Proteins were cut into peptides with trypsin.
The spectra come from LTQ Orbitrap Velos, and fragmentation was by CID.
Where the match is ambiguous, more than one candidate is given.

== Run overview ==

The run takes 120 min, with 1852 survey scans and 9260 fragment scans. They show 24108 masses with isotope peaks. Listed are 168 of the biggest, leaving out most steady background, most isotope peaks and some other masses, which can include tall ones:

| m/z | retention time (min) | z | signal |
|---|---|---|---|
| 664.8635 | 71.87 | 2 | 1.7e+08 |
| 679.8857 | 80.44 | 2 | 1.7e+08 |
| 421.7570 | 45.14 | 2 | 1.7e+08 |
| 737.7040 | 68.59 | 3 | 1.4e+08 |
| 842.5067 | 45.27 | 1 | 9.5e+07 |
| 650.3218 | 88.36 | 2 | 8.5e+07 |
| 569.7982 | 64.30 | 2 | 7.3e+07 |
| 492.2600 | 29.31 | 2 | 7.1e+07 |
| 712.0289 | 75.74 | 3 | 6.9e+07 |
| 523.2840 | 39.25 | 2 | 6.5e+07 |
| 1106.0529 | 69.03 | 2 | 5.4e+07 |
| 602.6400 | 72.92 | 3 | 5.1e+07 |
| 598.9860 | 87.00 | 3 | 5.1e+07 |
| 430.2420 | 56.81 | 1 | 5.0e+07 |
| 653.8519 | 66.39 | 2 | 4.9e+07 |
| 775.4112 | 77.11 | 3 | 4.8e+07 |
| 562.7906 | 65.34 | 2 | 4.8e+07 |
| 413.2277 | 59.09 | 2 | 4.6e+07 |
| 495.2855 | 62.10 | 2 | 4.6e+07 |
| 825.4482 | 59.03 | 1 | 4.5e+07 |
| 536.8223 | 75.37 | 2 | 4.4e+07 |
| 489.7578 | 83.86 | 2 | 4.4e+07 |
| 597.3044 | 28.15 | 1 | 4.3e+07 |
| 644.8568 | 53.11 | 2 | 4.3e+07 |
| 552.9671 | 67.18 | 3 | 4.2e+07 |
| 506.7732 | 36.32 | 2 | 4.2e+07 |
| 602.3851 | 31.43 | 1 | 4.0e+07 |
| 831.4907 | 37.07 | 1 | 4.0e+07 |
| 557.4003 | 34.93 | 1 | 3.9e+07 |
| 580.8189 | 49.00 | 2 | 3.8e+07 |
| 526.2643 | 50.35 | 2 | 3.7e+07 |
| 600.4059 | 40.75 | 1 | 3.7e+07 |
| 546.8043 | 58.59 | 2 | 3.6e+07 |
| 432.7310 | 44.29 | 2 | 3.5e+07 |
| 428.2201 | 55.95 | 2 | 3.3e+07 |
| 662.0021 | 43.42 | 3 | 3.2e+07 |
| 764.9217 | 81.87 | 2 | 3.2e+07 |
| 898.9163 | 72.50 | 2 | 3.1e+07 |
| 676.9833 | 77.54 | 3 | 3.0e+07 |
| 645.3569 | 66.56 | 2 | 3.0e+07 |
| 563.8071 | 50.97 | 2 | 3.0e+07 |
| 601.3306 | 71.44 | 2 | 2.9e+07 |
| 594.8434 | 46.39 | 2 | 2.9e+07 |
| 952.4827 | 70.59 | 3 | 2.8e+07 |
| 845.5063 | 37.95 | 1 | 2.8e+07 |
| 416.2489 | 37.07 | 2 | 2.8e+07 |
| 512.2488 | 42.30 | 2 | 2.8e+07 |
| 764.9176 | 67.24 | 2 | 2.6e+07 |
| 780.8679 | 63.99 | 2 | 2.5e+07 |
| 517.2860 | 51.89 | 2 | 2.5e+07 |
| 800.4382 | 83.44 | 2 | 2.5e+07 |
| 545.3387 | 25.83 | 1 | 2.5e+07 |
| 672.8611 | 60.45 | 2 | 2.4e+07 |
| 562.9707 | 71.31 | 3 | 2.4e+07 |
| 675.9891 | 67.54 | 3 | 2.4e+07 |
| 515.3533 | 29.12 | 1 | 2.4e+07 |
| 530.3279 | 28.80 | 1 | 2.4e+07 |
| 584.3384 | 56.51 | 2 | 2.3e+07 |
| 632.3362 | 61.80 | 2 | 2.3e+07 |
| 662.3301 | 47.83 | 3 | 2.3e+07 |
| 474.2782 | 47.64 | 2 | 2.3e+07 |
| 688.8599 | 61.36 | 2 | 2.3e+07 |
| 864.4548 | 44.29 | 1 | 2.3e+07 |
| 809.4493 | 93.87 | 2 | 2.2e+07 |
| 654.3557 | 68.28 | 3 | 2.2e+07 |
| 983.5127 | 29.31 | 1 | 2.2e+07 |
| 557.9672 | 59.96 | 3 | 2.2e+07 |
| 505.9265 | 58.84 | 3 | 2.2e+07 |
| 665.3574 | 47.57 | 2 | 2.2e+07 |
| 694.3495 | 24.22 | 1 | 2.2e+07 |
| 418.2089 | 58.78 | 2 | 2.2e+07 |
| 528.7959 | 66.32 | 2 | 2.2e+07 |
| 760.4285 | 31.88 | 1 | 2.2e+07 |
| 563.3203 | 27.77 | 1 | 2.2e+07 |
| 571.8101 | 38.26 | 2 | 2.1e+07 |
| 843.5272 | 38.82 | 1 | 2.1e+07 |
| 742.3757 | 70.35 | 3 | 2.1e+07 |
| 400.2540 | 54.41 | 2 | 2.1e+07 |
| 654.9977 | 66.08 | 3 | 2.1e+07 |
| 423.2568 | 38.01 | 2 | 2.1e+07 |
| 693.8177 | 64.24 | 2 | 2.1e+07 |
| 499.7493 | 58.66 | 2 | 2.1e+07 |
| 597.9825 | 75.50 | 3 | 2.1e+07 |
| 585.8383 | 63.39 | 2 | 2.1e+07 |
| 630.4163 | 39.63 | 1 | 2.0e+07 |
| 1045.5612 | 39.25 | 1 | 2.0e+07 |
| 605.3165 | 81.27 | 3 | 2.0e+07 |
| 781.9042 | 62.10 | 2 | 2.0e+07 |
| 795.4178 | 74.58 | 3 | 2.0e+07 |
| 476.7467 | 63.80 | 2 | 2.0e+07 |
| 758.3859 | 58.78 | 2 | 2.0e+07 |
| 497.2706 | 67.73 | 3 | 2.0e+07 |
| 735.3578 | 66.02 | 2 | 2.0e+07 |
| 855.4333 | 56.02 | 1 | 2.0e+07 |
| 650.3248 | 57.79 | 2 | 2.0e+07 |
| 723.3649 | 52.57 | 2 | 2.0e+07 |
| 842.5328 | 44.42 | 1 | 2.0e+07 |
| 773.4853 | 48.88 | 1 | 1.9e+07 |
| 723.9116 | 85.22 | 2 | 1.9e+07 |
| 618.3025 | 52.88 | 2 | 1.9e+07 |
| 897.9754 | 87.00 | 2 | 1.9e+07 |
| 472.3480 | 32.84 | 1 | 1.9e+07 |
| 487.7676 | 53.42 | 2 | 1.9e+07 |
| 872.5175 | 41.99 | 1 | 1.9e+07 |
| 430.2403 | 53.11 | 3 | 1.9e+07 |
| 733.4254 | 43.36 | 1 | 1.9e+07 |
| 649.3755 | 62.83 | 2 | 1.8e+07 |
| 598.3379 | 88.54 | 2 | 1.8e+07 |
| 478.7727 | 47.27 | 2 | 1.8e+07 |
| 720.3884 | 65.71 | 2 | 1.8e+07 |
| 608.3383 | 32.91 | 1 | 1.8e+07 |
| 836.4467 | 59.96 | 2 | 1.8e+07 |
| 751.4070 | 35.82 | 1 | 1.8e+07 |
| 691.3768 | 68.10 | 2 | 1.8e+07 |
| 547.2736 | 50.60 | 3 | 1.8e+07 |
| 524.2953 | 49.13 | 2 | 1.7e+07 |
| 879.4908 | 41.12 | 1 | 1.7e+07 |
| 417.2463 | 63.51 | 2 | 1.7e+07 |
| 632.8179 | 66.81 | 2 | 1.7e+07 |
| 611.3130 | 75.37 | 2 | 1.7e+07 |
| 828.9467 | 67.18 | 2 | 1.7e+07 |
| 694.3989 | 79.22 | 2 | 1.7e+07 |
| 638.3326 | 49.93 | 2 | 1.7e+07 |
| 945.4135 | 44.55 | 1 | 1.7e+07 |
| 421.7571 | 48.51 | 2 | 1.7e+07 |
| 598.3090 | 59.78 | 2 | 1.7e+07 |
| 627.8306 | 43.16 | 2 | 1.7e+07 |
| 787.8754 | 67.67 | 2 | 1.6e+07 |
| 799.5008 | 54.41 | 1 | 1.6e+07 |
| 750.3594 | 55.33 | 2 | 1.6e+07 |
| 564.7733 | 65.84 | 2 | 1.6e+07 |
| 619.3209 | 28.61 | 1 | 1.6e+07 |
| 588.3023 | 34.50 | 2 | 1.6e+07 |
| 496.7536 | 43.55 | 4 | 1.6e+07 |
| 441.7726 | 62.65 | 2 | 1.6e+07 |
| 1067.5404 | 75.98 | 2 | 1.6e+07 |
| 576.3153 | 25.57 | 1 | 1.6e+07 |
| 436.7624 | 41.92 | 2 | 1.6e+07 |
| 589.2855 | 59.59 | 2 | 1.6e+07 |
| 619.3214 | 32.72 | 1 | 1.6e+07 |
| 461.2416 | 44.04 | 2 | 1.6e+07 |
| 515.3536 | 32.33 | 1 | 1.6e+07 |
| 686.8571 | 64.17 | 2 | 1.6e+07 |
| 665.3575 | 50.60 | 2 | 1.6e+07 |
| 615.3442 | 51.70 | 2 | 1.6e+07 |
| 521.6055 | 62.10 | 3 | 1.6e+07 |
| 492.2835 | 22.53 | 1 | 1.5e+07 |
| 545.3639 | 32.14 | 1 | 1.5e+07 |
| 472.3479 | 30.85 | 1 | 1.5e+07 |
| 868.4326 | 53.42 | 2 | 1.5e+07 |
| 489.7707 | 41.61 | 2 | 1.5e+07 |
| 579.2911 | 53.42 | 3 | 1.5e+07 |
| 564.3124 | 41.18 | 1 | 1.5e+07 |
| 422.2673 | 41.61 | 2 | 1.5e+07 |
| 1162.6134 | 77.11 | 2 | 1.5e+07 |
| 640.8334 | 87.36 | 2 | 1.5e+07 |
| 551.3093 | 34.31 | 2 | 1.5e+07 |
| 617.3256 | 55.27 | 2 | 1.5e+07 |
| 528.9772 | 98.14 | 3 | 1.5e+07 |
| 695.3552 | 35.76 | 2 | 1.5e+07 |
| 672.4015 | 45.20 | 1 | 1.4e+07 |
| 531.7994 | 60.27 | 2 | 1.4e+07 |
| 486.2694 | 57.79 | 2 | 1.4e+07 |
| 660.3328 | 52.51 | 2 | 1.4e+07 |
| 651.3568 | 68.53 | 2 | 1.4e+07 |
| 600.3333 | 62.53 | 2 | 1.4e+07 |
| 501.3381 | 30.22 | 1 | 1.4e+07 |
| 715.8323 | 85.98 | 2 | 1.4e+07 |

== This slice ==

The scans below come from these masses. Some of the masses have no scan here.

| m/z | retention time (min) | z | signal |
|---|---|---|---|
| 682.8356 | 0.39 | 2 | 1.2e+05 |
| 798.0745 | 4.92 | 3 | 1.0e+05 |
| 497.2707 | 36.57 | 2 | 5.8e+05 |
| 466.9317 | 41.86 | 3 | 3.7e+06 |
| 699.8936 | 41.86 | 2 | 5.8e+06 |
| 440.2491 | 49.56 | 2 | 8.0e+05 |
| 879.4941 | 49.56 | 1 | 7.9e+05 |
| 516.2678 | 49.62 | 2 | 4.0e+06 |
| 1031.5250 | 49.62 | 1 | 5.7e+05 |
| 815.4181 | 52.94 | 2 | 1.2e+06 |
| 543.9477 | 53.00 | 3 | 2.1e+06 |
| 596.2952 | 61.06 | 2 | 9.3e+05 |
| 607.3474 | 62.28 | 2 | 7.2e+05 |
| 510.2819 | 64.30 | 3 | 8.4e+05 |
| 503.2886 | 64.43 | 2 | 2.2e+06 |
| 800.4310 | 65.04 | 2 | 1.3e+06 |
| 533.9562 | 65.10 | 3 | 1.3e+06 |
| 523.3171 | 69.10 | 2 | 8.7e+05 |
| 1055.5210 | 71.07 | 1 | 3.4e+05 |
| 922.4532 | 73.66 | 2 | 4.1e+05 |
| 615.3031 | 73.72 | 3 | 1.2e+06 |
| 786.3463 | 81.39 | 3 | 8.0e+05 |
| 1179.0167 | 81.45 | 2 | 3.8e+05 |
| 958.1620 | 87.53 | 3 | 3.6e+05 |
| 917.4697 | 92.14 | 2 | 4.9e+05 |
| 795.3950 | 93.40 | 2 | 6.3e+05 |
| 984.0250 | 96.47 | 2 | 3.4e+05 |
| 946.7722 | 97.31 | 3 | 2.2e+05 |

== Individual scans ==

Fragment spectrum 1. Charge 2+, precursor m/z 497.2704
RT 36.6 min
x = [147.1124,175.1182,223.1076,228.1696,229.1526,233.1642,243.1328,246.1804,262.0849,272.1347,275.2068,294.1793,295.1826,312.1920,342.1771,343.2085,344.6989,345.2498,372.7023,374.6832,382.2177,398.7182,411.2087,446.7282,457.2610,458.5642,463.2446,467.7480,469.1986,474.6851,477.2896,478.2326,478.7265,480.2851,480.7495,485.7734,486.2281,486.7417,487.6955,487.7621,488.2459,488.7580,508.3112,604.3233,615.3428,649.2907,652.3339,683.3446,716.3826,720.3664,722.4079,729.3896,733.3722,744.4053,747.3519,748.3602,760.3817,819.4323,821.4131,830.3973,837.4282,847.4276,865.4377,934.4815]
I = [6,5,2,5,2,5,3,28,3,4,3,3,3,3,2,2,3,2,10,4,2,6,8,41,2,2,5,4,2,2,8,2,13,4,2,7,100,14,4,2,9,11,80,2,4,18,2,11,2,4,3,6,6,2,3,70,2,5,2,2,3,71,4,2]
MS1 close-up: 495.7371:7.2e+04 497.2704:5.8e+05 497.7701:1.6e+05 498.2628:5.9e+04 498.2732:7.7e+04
Sequences that fit:
#1 RDVDYVVK (99%)
Identified fragments:
147.1124  y1
228.1696  y2-H2O
229.1526  y2-NH3
246.1804  y2
272.1347  b2
343.2085  a3
345.2498  y3
374.6832  b6 2+
469.1986  b4-NH3
486.2281  b4
488.7580  precursor-NH3 2+
508.3112  y4
649.2907  b5
720.3664  a6
722.4079  y6
748.3602  b6
819.4323  a7
830.3973  b7-NH3
837.4282  y7
847.4276  b7

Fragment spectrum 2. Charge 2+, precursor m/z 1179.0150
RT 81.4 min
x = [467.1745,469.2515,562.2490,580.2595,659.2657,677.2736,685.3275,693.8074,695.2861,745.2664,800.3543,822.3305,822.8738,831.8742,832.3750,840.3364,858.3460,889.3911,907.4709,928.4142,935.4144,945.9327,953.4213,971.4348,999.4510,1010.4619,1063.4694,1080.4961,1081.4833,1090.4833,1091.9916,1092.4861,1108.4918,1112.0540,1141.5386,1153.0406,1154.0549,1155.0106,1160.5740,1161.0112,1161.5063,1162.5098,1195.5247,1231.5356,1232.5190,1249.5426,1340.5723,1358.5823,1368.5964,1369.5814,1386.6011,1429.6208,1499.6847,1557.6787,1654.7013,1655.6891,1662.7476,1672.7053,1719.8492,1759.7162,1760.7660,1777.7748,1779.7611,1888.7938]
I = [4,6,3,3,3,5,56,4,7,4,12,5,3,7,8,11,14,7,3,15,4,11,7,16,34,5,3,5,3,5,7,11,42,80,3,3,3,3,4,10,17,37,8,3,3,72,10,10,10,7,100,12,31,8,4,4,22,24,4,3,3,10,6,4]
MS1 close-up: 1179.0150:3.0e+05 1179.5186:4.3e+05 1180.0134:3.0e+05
Sequences that fit:
#1 SSYEIDYIHSYAQDSEFFR (99%)
Identified fragments:
467.1745  b4
469.2515  y3
562.2490  b5-H2O
580.2595  b5
677.2736  b6-H2O
685.3275  y5
693.8074  y11 2+
695.2861  b6
800.3543  y6
822.8738  y13-H2O 2+
831.8742  y13 2+
832.3750  y13 2+ M+1
840.3364  b7-H2O
858.3460  b7
889.3911  y14 2+
928.4142  y7
945.9327  y15 2+
953.4213  b8-H2O
971.4348  b8
999.4510  y8
1010.4619  y16 2+
1080.4961  a9
1090.4833  b9-H2O
1091.9916  y17 2+
1092.4861  y17 2+ M+1
1108.4918  b9
1162.5098  y9
1195.5247  b10
1231.5356  y10-H2O
1232.5190  y10-NH3
1249.5426  y10
1340.5723  b11-H2O
1358.5823  b11
1368.5964  y11-H2O
1369.5814  y11-NH3
1386.6011  y11
1429.6208  b12
1499.6847  y12
1557.6787  b13
1654.7013  b14-H2O
1655.6891  b14-NH3
1662.7476  y13
1672.7053  b14
1777.7748  y14
1888.7938  b16

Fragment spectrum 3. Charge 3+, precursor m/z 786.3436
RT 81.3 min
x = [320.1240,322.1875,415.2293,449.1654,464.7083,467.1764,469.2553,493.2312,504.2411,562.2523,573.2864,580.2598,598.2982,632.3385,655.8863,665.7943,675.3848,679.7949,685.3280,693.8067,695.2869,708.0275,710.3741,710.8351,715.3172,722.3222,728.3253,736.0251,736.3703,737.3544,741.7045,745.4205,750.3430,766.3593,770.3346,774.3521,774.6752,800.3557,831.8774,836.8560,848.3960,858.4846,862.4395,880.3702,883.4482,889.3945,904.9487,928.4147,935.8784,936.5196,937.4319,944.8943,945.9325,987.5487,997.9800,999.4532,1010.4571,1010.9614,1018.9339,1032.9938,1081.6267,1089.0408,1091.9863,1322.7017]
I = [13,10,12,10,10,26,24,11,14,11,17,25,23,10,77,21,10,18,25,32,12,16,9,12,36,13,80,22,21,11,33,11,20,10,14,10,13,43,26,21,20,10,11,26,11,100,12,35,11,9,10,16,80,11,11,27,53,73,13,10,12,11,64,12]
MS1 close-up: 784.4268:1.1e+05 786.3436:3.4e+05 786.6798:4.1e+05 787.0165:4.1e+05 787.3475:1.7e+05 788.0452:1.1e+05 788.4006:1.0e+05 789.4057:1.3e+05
The same neutral mass as scan 2, at another charge and at about the same time. The peaks in common include scan 2's y6, y7, y8, y11 2+, y13 2+, y14 2+, y15 2+ and y16 2+.
Sequences that fit:
#1 SSYEIDYIHSYAQDSEFFR (90%)
Identified fragments:
320.1240  b3-H2O
322.1875  y2
449.1654  b4-H2O
464.7083  y7 2+
467.1764  b4
469.2553  y3
493.2312  int(SYEI)
562.2523  b5-H2O
580.2598  b5
598.2982  y4
679.7949  b11 2+
685.3280  y5
693.8067  y11 2+
695.2869  b6
715.3172  b12 2+
728.3253  y17 3+
750.3430  y12 2+
770.3346  b13-H2O 2+
800.3557  y6
831.8774  y13 2+
836.8560  b14 2+
880.3702  b15 2+
889.3945  y14 2+
928.4147  y7
935.8784  b16-H2O 2+
937.4319  y15-NH3 2+
944.8943  b16 2+
945.9325  y15 2+
999.4532  y8
1010.4571  y16 2+
1010.9614  y16 2+ M+1

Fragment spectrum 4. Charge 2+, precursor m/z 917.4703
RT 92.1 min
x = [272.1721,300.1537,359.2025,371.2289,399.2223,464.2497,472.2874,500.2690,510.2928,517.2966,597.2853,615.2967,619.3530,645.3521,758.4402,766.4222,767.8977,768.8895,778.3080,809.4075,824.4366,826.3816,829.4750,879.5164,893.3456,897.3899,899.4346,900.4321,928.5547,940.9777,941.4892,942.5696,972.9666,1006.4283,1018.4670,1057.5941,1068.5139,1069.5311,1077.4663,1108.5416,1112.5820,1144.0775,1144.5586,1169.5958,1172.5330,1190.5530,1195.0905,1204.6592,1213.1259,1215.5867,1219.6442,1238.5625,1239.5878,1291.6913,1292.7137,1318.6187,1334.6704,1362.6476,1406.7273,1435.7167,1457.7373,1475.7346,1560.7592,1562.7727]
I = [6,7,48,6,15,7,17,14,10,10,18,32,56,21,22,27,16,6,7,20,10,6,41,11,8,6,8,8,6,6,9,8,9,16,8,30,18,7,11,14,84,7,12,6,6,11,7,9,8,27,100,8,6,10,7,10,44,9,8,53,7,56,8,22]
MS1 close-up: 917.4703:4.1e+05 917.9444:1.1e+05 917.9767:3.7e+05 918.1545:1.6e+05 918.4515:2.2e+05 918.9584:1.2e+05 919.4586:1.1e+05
Sequences that fit: no peptide assigned

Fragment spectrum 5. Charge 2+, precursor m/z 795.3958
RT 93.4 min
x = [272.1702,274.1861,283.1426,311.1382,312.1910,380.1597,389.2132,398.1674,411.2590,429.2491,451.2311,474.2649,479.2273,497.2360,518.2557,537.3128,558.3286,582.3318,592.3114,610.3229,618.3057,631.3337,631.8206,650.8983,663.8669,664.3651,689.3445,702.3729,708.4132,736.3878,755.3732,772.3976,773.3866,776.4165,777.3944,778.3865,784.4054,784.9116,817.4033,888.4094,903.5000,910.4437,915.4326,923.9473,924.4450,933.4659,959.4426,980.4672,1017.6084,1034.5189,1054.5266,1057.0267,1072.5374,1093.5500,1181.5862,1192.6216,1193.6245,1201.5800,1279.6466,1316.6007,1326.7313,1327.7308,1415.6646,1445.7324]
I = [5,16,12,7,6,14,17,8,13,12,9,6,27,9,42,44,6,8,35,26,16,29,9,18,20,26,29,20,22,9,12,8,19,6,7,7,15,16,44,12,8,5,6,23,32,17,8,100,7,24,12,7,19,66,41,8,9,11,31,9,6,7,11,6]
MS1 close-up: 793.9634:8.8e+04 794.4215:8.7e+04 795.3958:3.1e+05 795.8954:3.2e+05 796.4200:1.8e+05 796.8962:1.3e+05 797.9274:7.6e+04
Sequences that fit:
#1 FYSVIYDAIEDVR (99%)
Identified fragments:
274.1861  y2
283.1426  a2
311.1382  b2
380.1597  b3-H2O
389.2132  y3
398.1674  b3
479.2273  b4-H2O
497.2360  b4
518.2557  y4
592.3114  b5-H2O
610.3229  b5
631.3337  y5
631.8206  y11-NH3 2+
702.3729  y6
755.3732  b6-H2O
773.3866  b6
817.4033  y7
888.4094  b7
959.4426  b8
980.4672  y8
1054.5266  b9-H2O
1072.5374  b9
1093.5500  y9
1192.6216  y10
1193.6245  y10 M+1
1201.5800  b10
1279.6466  y11
1316.6007  b11
1415.6646  b12

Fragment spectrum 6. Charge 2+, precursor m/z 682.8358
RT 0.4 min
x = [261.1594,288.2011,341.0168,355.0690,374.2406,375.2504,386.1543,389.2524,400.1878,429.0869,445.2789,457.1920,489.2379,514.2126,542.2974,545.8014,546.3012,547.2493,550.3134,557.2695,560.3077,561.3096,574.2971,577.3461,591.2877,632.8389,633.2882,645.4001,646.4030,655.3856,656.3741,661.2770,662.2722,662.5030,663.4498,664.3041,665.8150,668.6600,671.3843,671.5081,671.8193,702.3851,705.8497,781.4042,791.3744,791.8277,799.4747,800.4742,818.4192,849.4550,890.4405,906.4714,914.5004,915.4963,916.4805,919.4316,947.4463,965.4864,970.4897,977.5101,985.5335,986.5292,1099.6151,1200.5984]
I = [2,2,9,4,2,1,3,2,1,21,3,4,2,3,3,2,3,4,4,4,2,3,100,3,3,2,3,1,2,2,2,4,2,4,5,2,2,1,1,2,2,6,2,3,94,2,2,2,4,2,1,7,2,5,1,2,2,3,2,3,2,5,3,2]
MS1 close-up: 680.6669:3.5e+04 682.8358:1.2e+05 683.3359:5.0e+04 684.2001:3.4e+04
Sequences that fit:
#1 FAQAGVPFFSFF (55%)
Identified fragments:
400.1878  y3
546.3012  a6
547.2493  y4
557.2695  b6-NH3
574.2971  b6
791.3744  y6
818.4192  b8
890.4405  y7
965.4864  b9

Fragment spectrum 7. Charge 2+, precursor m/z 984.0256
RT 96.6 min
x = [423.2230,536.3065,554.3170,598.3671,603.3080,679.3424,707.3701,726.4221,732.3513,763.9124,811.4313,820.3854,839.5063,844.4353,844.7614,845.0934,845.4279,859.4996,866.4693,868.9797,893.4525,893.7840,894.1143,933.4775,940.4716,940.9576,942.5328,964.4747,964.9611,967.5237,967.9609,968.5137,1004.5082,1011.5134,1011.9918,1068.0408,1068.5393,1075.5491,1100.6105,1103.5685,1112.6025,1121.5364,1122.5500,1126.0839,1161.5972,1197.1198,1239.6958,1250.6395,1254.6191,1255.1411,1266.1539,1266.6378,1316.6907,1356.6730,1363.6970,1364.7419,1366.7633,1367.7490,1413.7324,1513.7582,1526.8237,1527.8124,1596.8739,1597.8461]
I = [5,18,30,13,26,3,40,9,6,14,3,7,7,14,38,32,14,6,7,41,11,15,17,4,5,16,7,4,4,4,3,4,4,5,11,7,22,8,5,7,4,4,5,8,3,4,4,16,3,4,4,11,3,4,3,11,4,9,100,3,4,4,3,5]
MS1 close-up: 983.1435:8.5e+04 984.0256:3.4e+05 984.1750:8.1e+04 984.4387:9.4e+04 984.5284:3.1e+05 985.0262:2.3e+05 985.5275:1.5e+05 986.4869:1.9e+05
Sequences that fit:
#1 ETPLLPGPFGILEPETTR (90%)
Identified fragments:
423.2230  b4-H2O
536.3065  b5-H2O
554.3170  b5
603.3080  y5
707.3701  y13 2+
732.3513  y6
763.9124  y14 2+
845.4279  y7
868.9797  y16 2+
1316.6907  y12
1364.7419  b13
1413.7324  y13
1526.8237  y14

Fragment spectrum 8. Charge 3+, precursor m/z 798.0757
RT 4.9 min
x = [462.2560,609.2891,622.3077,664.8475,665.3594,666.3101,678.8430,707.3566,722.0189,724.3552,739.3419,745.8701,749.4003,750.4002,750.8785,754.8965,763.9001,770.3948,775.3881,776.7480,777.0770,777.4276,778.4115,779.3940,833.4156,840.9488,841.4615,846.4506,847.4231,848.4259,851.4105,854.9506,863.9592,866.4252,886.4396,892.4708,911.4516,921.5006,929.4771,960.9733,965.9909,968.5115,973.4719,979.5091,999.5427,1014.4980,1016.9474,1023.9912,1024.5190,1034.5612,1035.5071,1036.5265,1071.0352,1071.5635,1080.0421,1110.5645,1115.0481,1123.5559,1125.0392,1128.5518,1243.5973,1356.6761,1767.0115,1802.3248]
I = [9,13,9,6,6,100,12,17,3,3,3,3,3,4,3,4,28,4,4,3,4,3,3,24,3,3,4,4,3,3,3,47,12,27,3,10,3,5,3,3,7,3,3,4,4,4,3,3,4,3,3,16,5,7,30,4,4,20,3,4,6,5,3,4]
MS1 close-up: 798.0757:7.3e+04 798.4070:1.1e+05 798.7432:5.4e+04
Sequences that fit:
#1 SLDEIKEALEN[Deamidated]IGLSLGM[Oxidation]DLSK (98%)
Identified fragments:
462.2560  y4
609.2891  y5
622.3077  b11 2+
666.3101  y6
678.8430  b12 2+
707.3566  b13 2+
754.8965  b14-H2O 2+
763.9001  b14 2+
779.3940  y7
848.4259  y8-H2O
854.9506  b16-H2O 2+
863.9592  b16 2+
866.4252  y8
886.4396  b8
892.4708  b17 2+
965.9909  b18 2+
979.5091  y9
999.5427  b9
1014.4980  b19-H2O 2+
1036.5265  y10
1071.0352  b20-H2O 2+
1080.0421  b20 2+
1110.5645  b10-H2O
1115.0481  b21-NH3 2+
1123.5559  b21 2+
1243.5973  b11
1356.6761  b12

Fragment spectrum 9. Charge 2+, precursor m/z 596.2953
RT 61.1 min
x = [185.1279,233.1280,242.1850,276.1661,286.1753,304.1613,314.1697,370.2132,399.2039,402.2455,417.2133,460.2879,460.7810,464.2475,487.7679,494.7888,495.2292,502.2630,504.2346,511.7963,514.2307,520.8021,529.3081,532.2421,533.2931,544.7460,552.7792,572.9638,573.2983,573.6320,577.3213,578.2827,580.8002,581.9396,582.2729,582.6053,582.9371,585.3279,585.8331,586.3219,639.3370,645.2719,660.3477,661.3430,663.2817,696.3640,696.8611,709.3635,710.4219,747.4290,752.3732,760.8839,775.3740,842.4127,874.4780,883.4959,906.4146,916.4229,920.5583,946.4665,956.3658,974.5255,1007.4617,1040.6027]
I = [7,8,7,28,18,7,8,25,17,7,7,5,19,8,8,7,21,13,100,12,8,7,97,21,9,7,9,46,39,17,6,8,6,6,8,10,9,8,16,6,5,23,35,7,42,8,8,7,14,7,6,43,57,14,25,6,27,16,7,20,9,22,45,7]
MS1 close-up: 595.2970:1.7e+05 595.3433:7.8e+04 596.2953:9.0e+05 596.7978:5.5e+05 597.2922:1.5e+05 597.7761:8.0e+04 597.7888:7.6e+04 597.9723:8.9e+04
Sequences that fit:
#1 AITMDMPGVTR (99%)
Identified fragments:
185.1279  b2
276.1661  y2
286.1753  b3
399.2039  b4-H2O
417.2133  b4
495.2292  y9-H2O 2+
504.2346  y9 2+
514.2307  b5-H2O
529.3081  y5
532.2421  b5
645.2719  b6-H2O
660.3477  y6
663.2817  b6
775.3740  y7
906.4146  y8
916.4229  b9
1007.4617  y9

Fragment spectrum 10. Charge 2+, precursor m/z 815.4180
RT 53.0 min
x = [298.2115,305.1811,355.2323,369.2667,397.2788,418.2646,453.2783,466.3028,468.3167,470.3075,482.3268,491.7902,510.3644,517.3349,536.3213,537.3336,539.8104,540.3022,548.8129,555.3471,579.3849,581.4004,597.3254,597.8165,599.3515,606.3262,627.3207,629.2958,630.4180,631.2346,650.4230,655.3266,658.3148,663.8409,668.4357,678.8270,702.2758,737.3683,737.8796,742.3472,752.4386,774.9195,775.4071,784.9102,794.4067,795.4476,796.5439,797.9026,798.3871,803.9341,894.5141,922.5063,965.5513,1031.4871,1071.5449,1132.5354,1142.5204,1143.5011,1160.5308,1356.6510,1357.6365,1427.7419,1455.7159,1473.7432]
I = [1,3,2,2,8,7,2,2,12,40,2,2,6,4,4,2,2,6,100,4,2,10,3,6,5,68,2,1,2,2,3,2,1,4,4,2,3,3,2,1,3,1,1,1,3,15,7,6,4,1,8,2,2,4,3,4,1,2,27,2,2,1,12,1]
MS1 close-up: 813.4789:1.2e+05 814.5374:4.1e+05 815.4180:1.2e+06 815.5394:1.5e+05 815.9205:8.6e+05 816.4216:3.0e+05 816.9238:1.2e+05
Sequences that fit:
#1 VGFDDNAVGRQ[Deamidated]PVVR (99%)
Identified fragments:
453.2783  y4-NH3
470.3075  y4
491.7902  y9 2+
540.3022  y10-NH3 2+
548.8129  y10 2+
597.3254  y11-H2O 2+
597.8165  y11-NH3 2+
599.3515  y5
606.3262  y11 2+
629.2958  b12 2+
631.2346  b6-NH3
655.3266  y12-NH3 2+
663.8409  y12 2+
678.8270  b13 2+
702.2758  b7-NH3
737.3683  y13 2+
795.4476  y7-NH3
894.5141  y8-NH3
965.5513  y9-NH3
1031.4871  b10
1132.5354  a11
1142.5204  b11-H2O
1143.5011  b11-NH3
1160.5308  b11
1356.6510  b13
1455.7159  b14
1473.7432  y13

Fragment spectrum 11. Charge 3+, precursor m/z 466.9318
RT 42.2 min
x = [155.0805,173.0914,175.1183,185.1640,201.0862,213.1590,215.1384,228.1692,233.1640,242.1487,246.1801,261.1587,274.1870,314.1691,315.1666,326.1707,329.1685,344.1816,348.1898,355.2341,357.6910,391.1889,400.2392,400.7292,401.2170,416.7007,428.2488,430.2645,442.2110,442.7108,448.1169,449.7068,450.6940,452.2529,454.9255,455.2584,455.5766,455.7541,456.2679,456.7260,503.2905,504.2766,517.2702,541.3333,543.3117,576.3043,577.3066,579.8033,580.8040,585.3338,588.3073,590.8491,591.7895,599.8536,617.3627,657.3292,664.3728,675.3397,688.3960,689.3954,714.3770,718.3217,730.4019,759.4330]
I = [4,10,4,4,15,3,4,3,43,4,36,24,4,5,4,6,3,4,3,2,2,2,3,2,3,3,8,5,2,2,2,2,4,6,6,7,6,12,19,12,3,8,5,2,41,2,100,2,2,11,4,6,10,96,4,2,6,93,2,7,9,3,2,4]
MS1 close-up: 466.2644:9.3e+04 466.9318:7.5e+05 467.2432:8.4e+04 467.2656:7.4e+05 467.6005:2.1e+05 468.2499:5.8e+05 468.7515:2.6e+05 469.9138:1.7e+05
Sequences that fit:
#1 AELPEIKKEDVK (90%)
Identified fragments:
173.0914  a2
201.0862  b2
228.1692  y2-H2O
246.1801  y2
314.1691  b3
344.1816  y3-NH3
400.2392  y10 3+
430.2645  y7 2+
543.3117  y9 2+
577.3066  b10 2+
590.8491  y10-H2O 2+
599.8536  y10 2+
664.3728  y11 2+

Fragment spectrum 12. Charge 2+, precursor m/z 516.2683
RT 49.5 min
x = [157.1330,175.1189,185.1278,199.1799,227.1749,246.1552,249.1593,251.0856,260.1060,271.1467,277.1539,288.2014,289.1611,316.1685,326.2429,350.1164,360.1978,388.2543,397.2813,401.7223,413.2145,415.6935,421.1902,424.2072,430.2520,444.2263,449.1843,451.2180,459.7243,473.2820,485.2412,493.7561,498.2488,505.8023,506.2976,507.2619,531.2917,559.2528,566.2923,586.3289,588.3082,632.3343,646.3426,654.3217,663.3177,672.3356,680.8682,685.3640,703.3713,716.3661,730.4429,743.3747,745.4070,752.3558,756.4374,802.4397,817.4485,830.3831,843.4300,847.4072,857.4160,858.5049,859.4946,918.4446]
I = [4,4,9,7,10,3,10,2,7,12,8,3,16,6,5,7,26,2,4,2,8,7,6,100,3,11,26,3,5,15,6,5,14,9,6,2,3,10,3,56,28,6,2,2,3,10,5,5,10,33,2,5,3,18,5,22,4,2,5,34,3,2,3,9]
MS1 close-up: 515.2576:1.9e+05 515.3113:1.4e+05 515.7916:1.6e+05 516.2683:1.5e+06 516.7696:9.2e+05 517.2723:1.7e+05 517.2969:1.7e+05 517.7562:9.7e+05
Sequences that fit:
#1 IAMQDLANR (99%)
Identified fragments:
157.1330  a2
175.1189  y1
185.1278  b2
260.1060  int(MQ)
289.1611  y2
316.1685  b3
360.1978  y3
415.6935  y7-NH3 2+
424.2072  y7 2+
444.2263  b4
459.7243  y8 2+
473.2820  y4
507.2619  precursor-H2O 2+
559.2528  b5
588.3082  y5
654.3217  b6-H2O
672.3356  b6
716.3661  y6
743.3747  b7
830.3831  y7-NH3
847.4072  y7
857.4160  b8
918.4446  y8

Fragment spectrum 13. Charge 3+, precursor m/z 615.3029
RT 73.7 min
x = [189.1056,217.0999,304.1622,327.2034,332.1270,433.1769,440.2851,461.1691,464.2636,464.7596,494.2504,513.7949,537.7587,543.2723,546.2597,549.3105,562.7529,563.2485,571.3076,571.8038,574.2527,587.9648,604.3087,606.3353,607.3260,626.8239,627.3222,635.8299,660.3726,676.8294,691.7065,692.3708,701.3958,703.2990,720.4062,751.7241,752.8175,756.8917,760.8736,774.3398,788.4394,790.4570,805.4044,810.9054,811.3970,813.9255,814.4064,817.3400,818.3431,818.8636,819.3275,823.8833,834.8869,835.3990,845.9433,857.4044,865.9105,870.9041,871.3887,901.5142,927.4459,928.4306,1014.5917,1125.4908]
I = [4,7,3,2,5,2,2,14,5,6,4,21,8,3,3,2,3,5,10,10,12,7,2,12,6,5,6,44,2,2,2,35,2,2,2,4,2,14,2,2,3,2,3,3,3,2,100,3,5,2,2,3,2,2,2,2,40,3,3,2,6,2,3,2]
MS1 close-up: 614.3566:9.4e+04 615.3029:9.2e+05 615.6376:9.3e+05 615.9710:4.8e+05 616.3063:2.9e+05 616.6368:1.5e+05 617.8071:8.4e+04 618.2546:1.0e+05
Sequences that fit:
#1 ICDEIQ[Deamidated]DVHAIGFINR (99%)
Identified fragments:
189.1056  a2
217.0999  b2
332.1270  b3
433.1769  a4
461.1691  b4
464.2636  y8 2+
513.7949  y9 2+
543.2723  y14 3+
546.2597  a5
549.3105  y4
563.2485  b10 2+
571.3076  y10 2+
571.8038  y10 2+ M+1
574.2527  b5
606.3353  y5
626.8239  y11-H2O 2+
627.3222  y11-NH3 2+
635.8299  y11 2+
692.3708  y12 2+
703.2990  b6
756.8917  y13 2+
790.4570  y7
805.4044  y14-H2O 2+
814.4064  y14 2+
835.3990  b15 2+
857.4044  y15-NH3 2+
865.9105  y15 2+
1125.4908  b10

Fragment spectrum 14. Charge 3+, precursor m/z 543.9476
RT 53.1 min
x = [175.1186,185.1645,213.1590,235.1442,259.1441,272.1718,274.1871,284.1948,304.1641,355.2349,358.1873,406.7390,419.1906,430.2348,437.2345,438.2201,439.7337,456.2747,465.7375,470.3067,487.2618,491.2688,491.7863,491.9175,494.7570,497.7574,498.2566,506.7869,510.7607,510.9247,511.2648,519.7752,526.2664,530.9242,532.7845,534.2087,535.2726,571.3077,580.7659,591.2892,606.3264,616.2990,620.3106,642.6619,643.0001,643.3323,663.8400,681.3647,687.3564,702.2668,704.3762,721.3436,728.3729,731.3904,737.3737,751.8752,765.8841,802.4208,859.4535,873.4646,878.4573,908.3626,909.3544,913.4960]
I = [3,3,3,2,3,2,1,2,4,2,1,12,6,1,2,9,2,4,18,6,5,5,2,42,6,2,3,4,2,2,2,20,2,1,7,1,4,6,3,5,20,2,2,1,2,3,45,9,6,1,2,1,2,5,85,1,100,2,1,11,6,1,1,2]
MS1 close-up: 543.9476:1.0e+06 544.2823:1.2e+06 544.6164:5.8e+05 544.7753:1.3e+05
The same neutral mass as scan 10, at another charge and at about the same time. Recurring here: scan 10's y4, y9 2+, y11 2+, y12 2+ and y13 2+.
Sequences that fit:
#1 VGFDDNAVGRQ[Deamidated]PVVR (95%)
Identified fragments:
175.1186  y1
274.1871  y2
304.1641  b3
406.7390  y7 2+
419.1906  b4
456.2747  y8 2+
470.3067  y4
491.7863  y9 2+
491.9175  y13 3+
510.9247  y14 3+
580.7659  b11 2+
606.3264  y11 2+
663.8400  y12 2+
702.2668  b7-NH3
737.3737  y13 2+
765.8841  y14 2+

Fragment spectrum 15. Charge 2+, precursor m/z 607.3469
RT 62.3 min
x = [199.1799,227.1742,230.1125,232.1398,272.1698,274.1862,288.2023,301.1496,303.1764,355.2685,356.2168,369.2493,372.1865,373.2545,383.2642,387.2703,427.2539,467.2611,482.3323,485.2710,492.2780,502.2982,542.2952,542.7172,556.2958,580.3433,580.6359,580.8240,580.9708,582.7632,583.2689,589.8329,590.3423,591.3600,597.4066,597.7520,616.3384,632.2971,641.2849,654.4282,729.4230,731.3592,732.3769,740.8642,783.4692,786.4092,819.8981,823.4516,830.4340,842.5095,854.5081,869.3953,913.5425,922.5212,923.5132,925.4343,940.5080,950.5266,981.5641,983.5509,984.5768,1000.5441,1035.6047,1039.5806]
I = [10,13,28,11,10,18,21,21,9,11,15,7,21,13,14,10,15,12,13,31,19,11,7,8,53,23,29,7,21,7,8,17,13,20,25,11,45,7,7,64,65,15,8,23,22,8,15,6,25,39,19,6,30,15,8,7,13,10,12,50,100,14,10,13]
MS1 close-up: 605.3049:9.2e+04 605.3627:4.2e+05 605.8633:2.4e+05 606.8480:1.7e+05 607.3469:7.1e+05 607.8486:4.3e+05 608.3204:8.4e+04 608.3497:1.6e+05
Sequences that fit:
#1 TQAALLNEVVR (99%)
Identified fragments:
199.1799  int(LL-CO)
227.1742  int(LL)
230.1125  b2
274.1862  y2
301.1496  b3
369.2493  int(AALL)
372.1865  b4
373.2545  y3
467.2611  b5-H2O
485.2710  b5
502.2982  y4
580.3433  b6-H2O
616.3384  y5
729.4230  y6
842.5095  y7
913.5425  y8
940.5080  b9
984.5768  y9
1039.5806  b10

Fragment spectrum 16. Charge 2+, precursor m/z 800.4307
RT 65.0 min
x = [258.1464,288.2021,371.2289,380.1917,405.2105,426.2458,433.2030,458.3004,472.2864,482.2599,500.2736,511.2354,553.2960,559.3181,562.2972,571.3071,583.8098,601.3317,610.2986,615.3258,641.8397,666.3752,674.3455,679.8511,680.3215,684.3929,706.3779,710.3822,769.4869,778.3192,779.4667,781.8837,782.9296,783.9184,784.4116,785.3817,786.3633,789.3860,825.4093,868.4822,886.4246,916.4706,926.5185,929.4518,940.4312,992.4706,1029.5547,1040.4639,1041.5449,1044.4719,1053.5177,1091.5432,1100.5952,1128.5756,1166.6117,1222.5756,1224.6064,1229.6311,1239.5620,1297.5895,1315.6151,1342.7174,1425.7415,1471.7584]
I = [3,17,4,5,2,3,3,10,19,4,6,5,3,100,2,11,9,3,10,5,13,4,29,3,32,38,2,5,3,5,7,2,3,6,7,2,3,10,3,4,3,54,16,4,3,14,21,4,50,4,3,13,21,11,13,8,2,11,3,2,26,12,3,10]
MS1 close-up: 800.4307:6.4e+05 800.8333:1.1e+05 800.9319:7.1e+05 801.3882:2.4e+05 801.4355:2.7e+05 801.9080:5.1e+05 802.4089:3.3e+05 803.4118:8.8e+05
Sequences that fit:
#1 KEIEAILEDSPSLR (99%)
Identified fragments:
258.1464  b2
288.2021  y2
371.2289  b3
472.2864  y4
482.2599  b4-H2O
500.2736  b4
553.2960  b5-H2O
559.3181  y5
571.3071  b5
615.3258  y11 2+
666.3752  b6-H2O
674.3455  y6
684.3929  b6
779.4667  b7-H2O
785.3817  y7-H2O
786.3633  y7-NH3
916.4706  y8
926.5185  b8
1029.5547  y9
1041.5449  b9
1100.5952  y10
1128.5756  b10
1229.6311  y11
1342.7174  y12
1425.7415  b13
1471.7584  y13

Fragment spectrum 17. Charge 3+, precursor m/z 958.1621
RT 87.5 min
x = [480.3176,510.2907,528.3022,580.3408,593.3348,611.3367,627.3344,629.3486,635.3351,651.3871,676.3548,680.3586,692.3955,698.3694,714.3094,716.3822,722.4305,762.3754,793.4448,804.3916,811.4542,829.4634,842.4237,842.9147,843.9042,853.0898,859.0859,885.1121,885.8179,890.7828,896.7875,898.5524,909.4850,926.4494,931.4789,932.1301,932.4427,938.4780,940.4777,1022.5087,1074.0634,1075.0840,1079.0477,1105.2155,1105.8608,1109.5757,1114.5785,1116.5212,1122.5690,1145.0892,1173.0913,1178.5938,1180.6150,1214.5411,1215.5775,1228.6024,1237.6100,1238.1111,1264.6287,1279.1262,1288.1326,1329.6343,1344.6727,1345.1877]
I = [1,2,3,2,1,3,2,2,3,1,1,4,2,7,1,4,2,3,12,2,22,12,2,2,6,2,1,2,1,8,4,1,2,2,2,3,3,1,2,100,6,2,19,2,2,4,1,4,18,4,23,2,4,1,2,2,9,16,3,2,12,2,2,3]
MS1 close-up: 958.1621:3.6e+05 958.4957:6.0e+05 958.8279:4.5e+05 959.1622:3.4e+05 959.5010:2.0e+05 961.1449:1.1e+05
Sequences that fit:
#1 LALTQ[Deamidated]TSIPFIYGN[Deamidated]YGDTNAVASGLKR (75%)
#2 LALTQ[Deamidated]TSIPFIYGNYGDTN[Deamidated]AVASGLKR (15%)
Identified fragments, assuming the first:
510.2907  b5-H2O
528.3022  b5
611.3367  b6-H2O
629.3486  b6
676.3548  y13 2+
698.3694  b7-H2O
716.3822  b7
762.3754  y15 2+
811.4542  b8-H2O
829.4634  b8
843.9042  y16 2+
896.7875  y25 3+
909.4850  b9-NH3
1022.5087  y19 2+
1079.0477  y20 2+
1114.5785  y11-NH3
1122.5690  y21 2+
1173.0913  y22 2+
1228.6024  y23-H2O 2+
1237.6100  y23 2+
1238.1111  y23 2+ M+1
1279.1262  y24-H2O 2+
1288.1326  y24 2+
1344.6727  y25 2+

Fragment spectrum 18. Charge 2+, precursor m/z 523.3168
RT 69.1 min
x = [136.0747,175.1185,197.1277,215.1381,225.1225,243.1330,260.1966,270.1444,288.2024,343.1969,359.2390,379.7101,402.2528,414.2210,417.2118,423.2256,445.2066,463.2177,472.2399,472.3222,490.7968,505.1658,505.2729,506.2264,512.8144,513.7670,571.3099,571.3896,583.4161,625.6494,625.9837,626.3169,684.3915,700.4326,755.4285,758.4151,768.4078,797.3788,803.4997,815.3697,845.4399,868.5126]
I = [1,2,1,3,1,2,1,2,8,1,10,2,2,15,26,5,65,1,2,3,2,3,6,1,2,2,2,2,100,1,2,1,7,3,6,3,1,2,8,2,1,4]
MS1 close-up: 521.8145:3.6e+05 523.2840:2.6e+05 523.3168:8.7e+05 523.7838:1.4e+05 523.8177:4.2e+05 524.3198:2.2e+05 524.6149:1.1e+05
Sequences that fit: unidentified

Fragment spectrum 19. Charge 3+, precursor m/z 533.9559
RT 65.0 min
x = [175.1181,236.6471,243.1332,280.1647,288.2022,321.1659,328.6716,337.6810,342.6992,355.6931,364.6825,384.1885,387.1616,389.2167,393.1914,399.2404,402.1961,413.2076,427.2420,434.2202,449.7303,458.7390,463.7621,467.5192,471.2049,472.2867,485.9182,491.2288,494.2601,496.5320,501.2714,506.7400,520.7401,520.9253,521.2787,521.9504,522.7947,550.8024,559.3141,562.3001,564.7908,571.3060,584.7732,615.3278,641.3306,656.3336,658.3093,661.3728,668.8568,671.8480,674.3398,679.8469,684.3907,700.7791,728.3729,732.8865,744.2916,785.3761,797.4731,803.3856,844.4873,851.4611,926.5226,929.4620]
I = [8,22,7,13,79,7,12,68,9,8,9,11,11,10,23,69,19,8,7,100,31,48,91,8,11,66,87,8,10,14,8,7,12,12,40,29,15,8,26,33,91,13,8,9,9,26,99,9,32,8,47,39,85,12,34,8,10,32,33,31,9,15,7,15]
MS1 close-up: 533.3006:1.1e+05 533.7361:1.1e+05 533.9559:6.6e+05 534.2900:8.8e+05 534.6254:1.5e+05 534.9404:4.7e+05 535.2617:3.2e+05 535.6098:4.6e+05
The same neutral mass as scan 16, in a different charge state and at about the same time. The peaks in common include that scan's b5, b6, b8, y2, y4, y5, y6 and y11 2+.
Sequences that fit:
#1 KEIEAILEDSPSLR (99%)
Identified fragments:
175.1181  y1
236.6471  y4 2+
243.1332  int(EI)
280.1647  y5 2+
288.2022  y2
328.6716  y6-H2O 2+
337.6810  y6 2+
342.6992  b6 2+
393.1914  y7-H2O 2+
399.2404  b7 2+
402.1961  y7 2+
449.7303  y8-H2O 2+
458.7390  y8 2+
463.7621  b8 2+
472.2867  y4
521.2787  b9 2+
550.8024  y10 2+
559.3141  y5
564.7908  b10 2+
571.3060  b5
615.3278  y11 2+
656.3336  y6-H2O
674.3398  y6
684.3907  b6
785.3761  y7-H2O
797.4731  b7
803.3856  y7
926.5226  b8

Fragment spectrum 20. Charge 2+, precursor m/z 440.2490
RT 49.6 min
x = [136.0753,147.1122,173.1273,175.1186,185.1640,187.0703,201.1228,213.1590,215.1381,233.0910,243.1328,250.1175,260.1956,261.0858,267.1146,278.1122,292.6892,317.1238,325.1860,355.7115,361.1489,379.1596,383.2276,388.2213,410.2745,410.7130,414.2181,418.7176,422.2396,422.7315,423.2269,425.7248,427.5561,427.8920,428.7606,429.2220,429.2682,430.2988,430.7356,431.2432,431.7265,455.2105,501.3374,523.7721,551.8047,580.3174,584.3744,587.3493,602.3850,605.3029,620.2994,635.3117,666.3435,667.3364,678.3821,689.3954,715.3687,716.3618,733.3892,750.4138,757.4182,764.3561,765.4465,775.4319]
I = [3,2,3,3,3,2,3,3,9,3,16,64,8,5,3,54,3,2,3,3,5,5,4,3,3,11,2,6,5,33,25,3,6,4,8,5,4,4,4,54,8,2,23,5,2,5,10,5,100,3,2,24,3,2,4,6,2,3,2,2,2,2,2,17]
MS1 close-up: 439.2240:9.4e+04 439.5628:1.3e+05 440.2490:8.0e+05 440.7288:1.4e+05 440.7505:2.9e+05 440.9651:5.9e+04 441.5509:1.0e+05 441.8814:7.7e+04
Sequences that fit:
#1 NYTAGILK (99%)
Identified fragments:
136.0753  imm(Y)
147.1122  y1
250.1175  a2
260.1956  y2
261.0858  b2-NH3
278.1122  b2
292.6892  y6-H2O 2+
361.1489  b3-H2O
379.1596  b3
383.2276  y7 2+
430.2988  y4
431.2432  precursor-H2O 2+
501.3374  y5
584.3744  y6-H2O
602.3850  y6
620.2994  b6
715.3687  b7-H2O
716.3618  b7-NH3
733.3892  b7
765.4465  y7

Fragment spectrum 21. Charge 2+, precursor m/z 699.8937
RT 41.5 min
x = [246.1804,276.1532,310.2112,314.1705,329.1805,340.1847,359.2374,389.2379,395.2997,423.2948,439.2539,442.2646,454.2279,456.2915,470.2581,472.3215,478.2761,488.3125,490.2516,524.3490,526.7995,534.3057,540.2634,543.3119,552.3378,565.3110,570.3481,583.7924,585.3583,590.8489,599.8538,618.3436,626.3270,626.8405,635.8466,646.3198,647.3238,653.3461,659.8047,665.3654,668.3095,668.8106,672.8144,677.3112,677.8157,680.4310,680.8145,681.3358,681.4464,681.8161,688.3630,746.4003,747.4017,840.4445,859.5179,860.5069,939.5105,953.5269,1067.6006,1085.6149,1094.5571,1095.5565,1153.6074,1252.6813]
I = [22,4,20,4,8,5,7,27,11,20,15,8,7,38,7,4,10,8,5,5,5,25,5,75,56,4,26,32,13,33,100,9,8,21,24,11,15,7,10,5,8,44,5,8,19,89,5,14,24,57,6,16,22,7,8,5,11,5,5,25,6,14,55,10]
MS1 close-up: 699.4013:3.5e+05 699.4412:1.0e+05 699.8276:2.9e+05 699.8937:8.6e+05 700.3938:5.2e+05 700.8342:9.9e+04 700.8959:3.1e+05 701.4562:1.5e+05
Same neutral mass as scan 11, in a different charge state. Shared peaks include scan 11's b3, y2, y9 2+ and y10 2+.
Sequences that fit:
#1 AELPEIKKEDVK (99%)
Identified fragments:
246.1804  y2
314.1705  b3
340.1847  int(ELP)
490.2516  y4
534.3057  y9-H2O 2+
540.2634  b5
543.3119  y9 2+
590.8489  y10-H2O 2+
599.8538  y10 2+
618.3436  y5
626.8405  b11 2+
653.3461  b6
859.5179  y7
1067.6006  y9-H2O
1085.6149  y9
1153.6074  b10
1252.6813  b11

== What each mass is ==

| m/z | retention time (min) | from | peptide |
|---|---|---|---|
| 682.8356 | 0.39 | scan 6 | FAQAGVPFFSFF (uncertain) |
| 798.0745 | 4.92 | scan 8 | SLDEIKEALEN[Deamidated]IGLSLGM[Oxidation]DLSK |
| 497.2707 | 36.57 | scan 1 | RDVDYVVK |
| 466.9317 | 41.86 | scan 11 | AELPEIKKEDVK |
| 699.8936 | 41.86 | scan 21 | AELPEIKKEDVK |
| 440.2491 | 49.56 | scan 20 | NYTAGILK |
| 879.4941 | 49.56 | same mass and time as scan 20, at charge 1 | NYTAGILK |
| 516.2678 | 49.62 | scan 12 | IAMQDLANR |
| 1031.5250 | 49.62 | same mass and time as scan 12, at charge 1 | IAMQDLANR |
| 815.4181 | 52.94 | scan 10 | VGFDDNAVGRQ[Deamidated]PVVR |
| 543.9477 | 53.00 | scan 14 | VGFDDNAVGRQ[Deamidated]PVVR |
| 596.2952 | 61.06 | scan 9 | AITMDMPGVTR |
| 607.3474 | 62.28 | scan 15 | TQAALLNEVVR |
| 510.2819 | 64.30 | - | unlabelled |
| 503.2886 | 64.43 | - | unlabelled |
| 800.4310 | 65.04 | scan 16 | KEIEAILEDSPSLR |
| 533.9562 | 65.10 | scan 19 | KEIEAILEDSPSLR |
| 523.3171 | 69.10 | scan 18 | unlabelled |
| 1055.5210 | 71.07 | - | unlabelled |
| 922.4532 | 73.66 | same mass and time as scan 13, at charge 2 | ICDEIQ[Deamidated]DVHAIGFINR |
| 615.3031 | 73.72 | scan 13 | ICDEIQ[Deamidated]DVHAIGFINR |
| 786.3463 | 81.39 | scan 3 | SSYEIDYIHSYAQDSEFFR |
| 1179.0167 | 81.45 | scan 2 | SSYEIDYIHSYAQDSEFFR |
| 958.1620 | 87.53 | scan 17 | LALTQ[Deamidated]TSIPFIYGN[Deamidated]YGDTNAVASGLKR (site uncertain) |
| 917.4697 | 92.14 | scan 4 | unlabelled |
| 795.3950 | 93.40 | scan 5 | FYSVIYDAIEDVR |
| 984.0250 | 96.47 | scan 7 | ETPLLPGPFGILEPETTR |
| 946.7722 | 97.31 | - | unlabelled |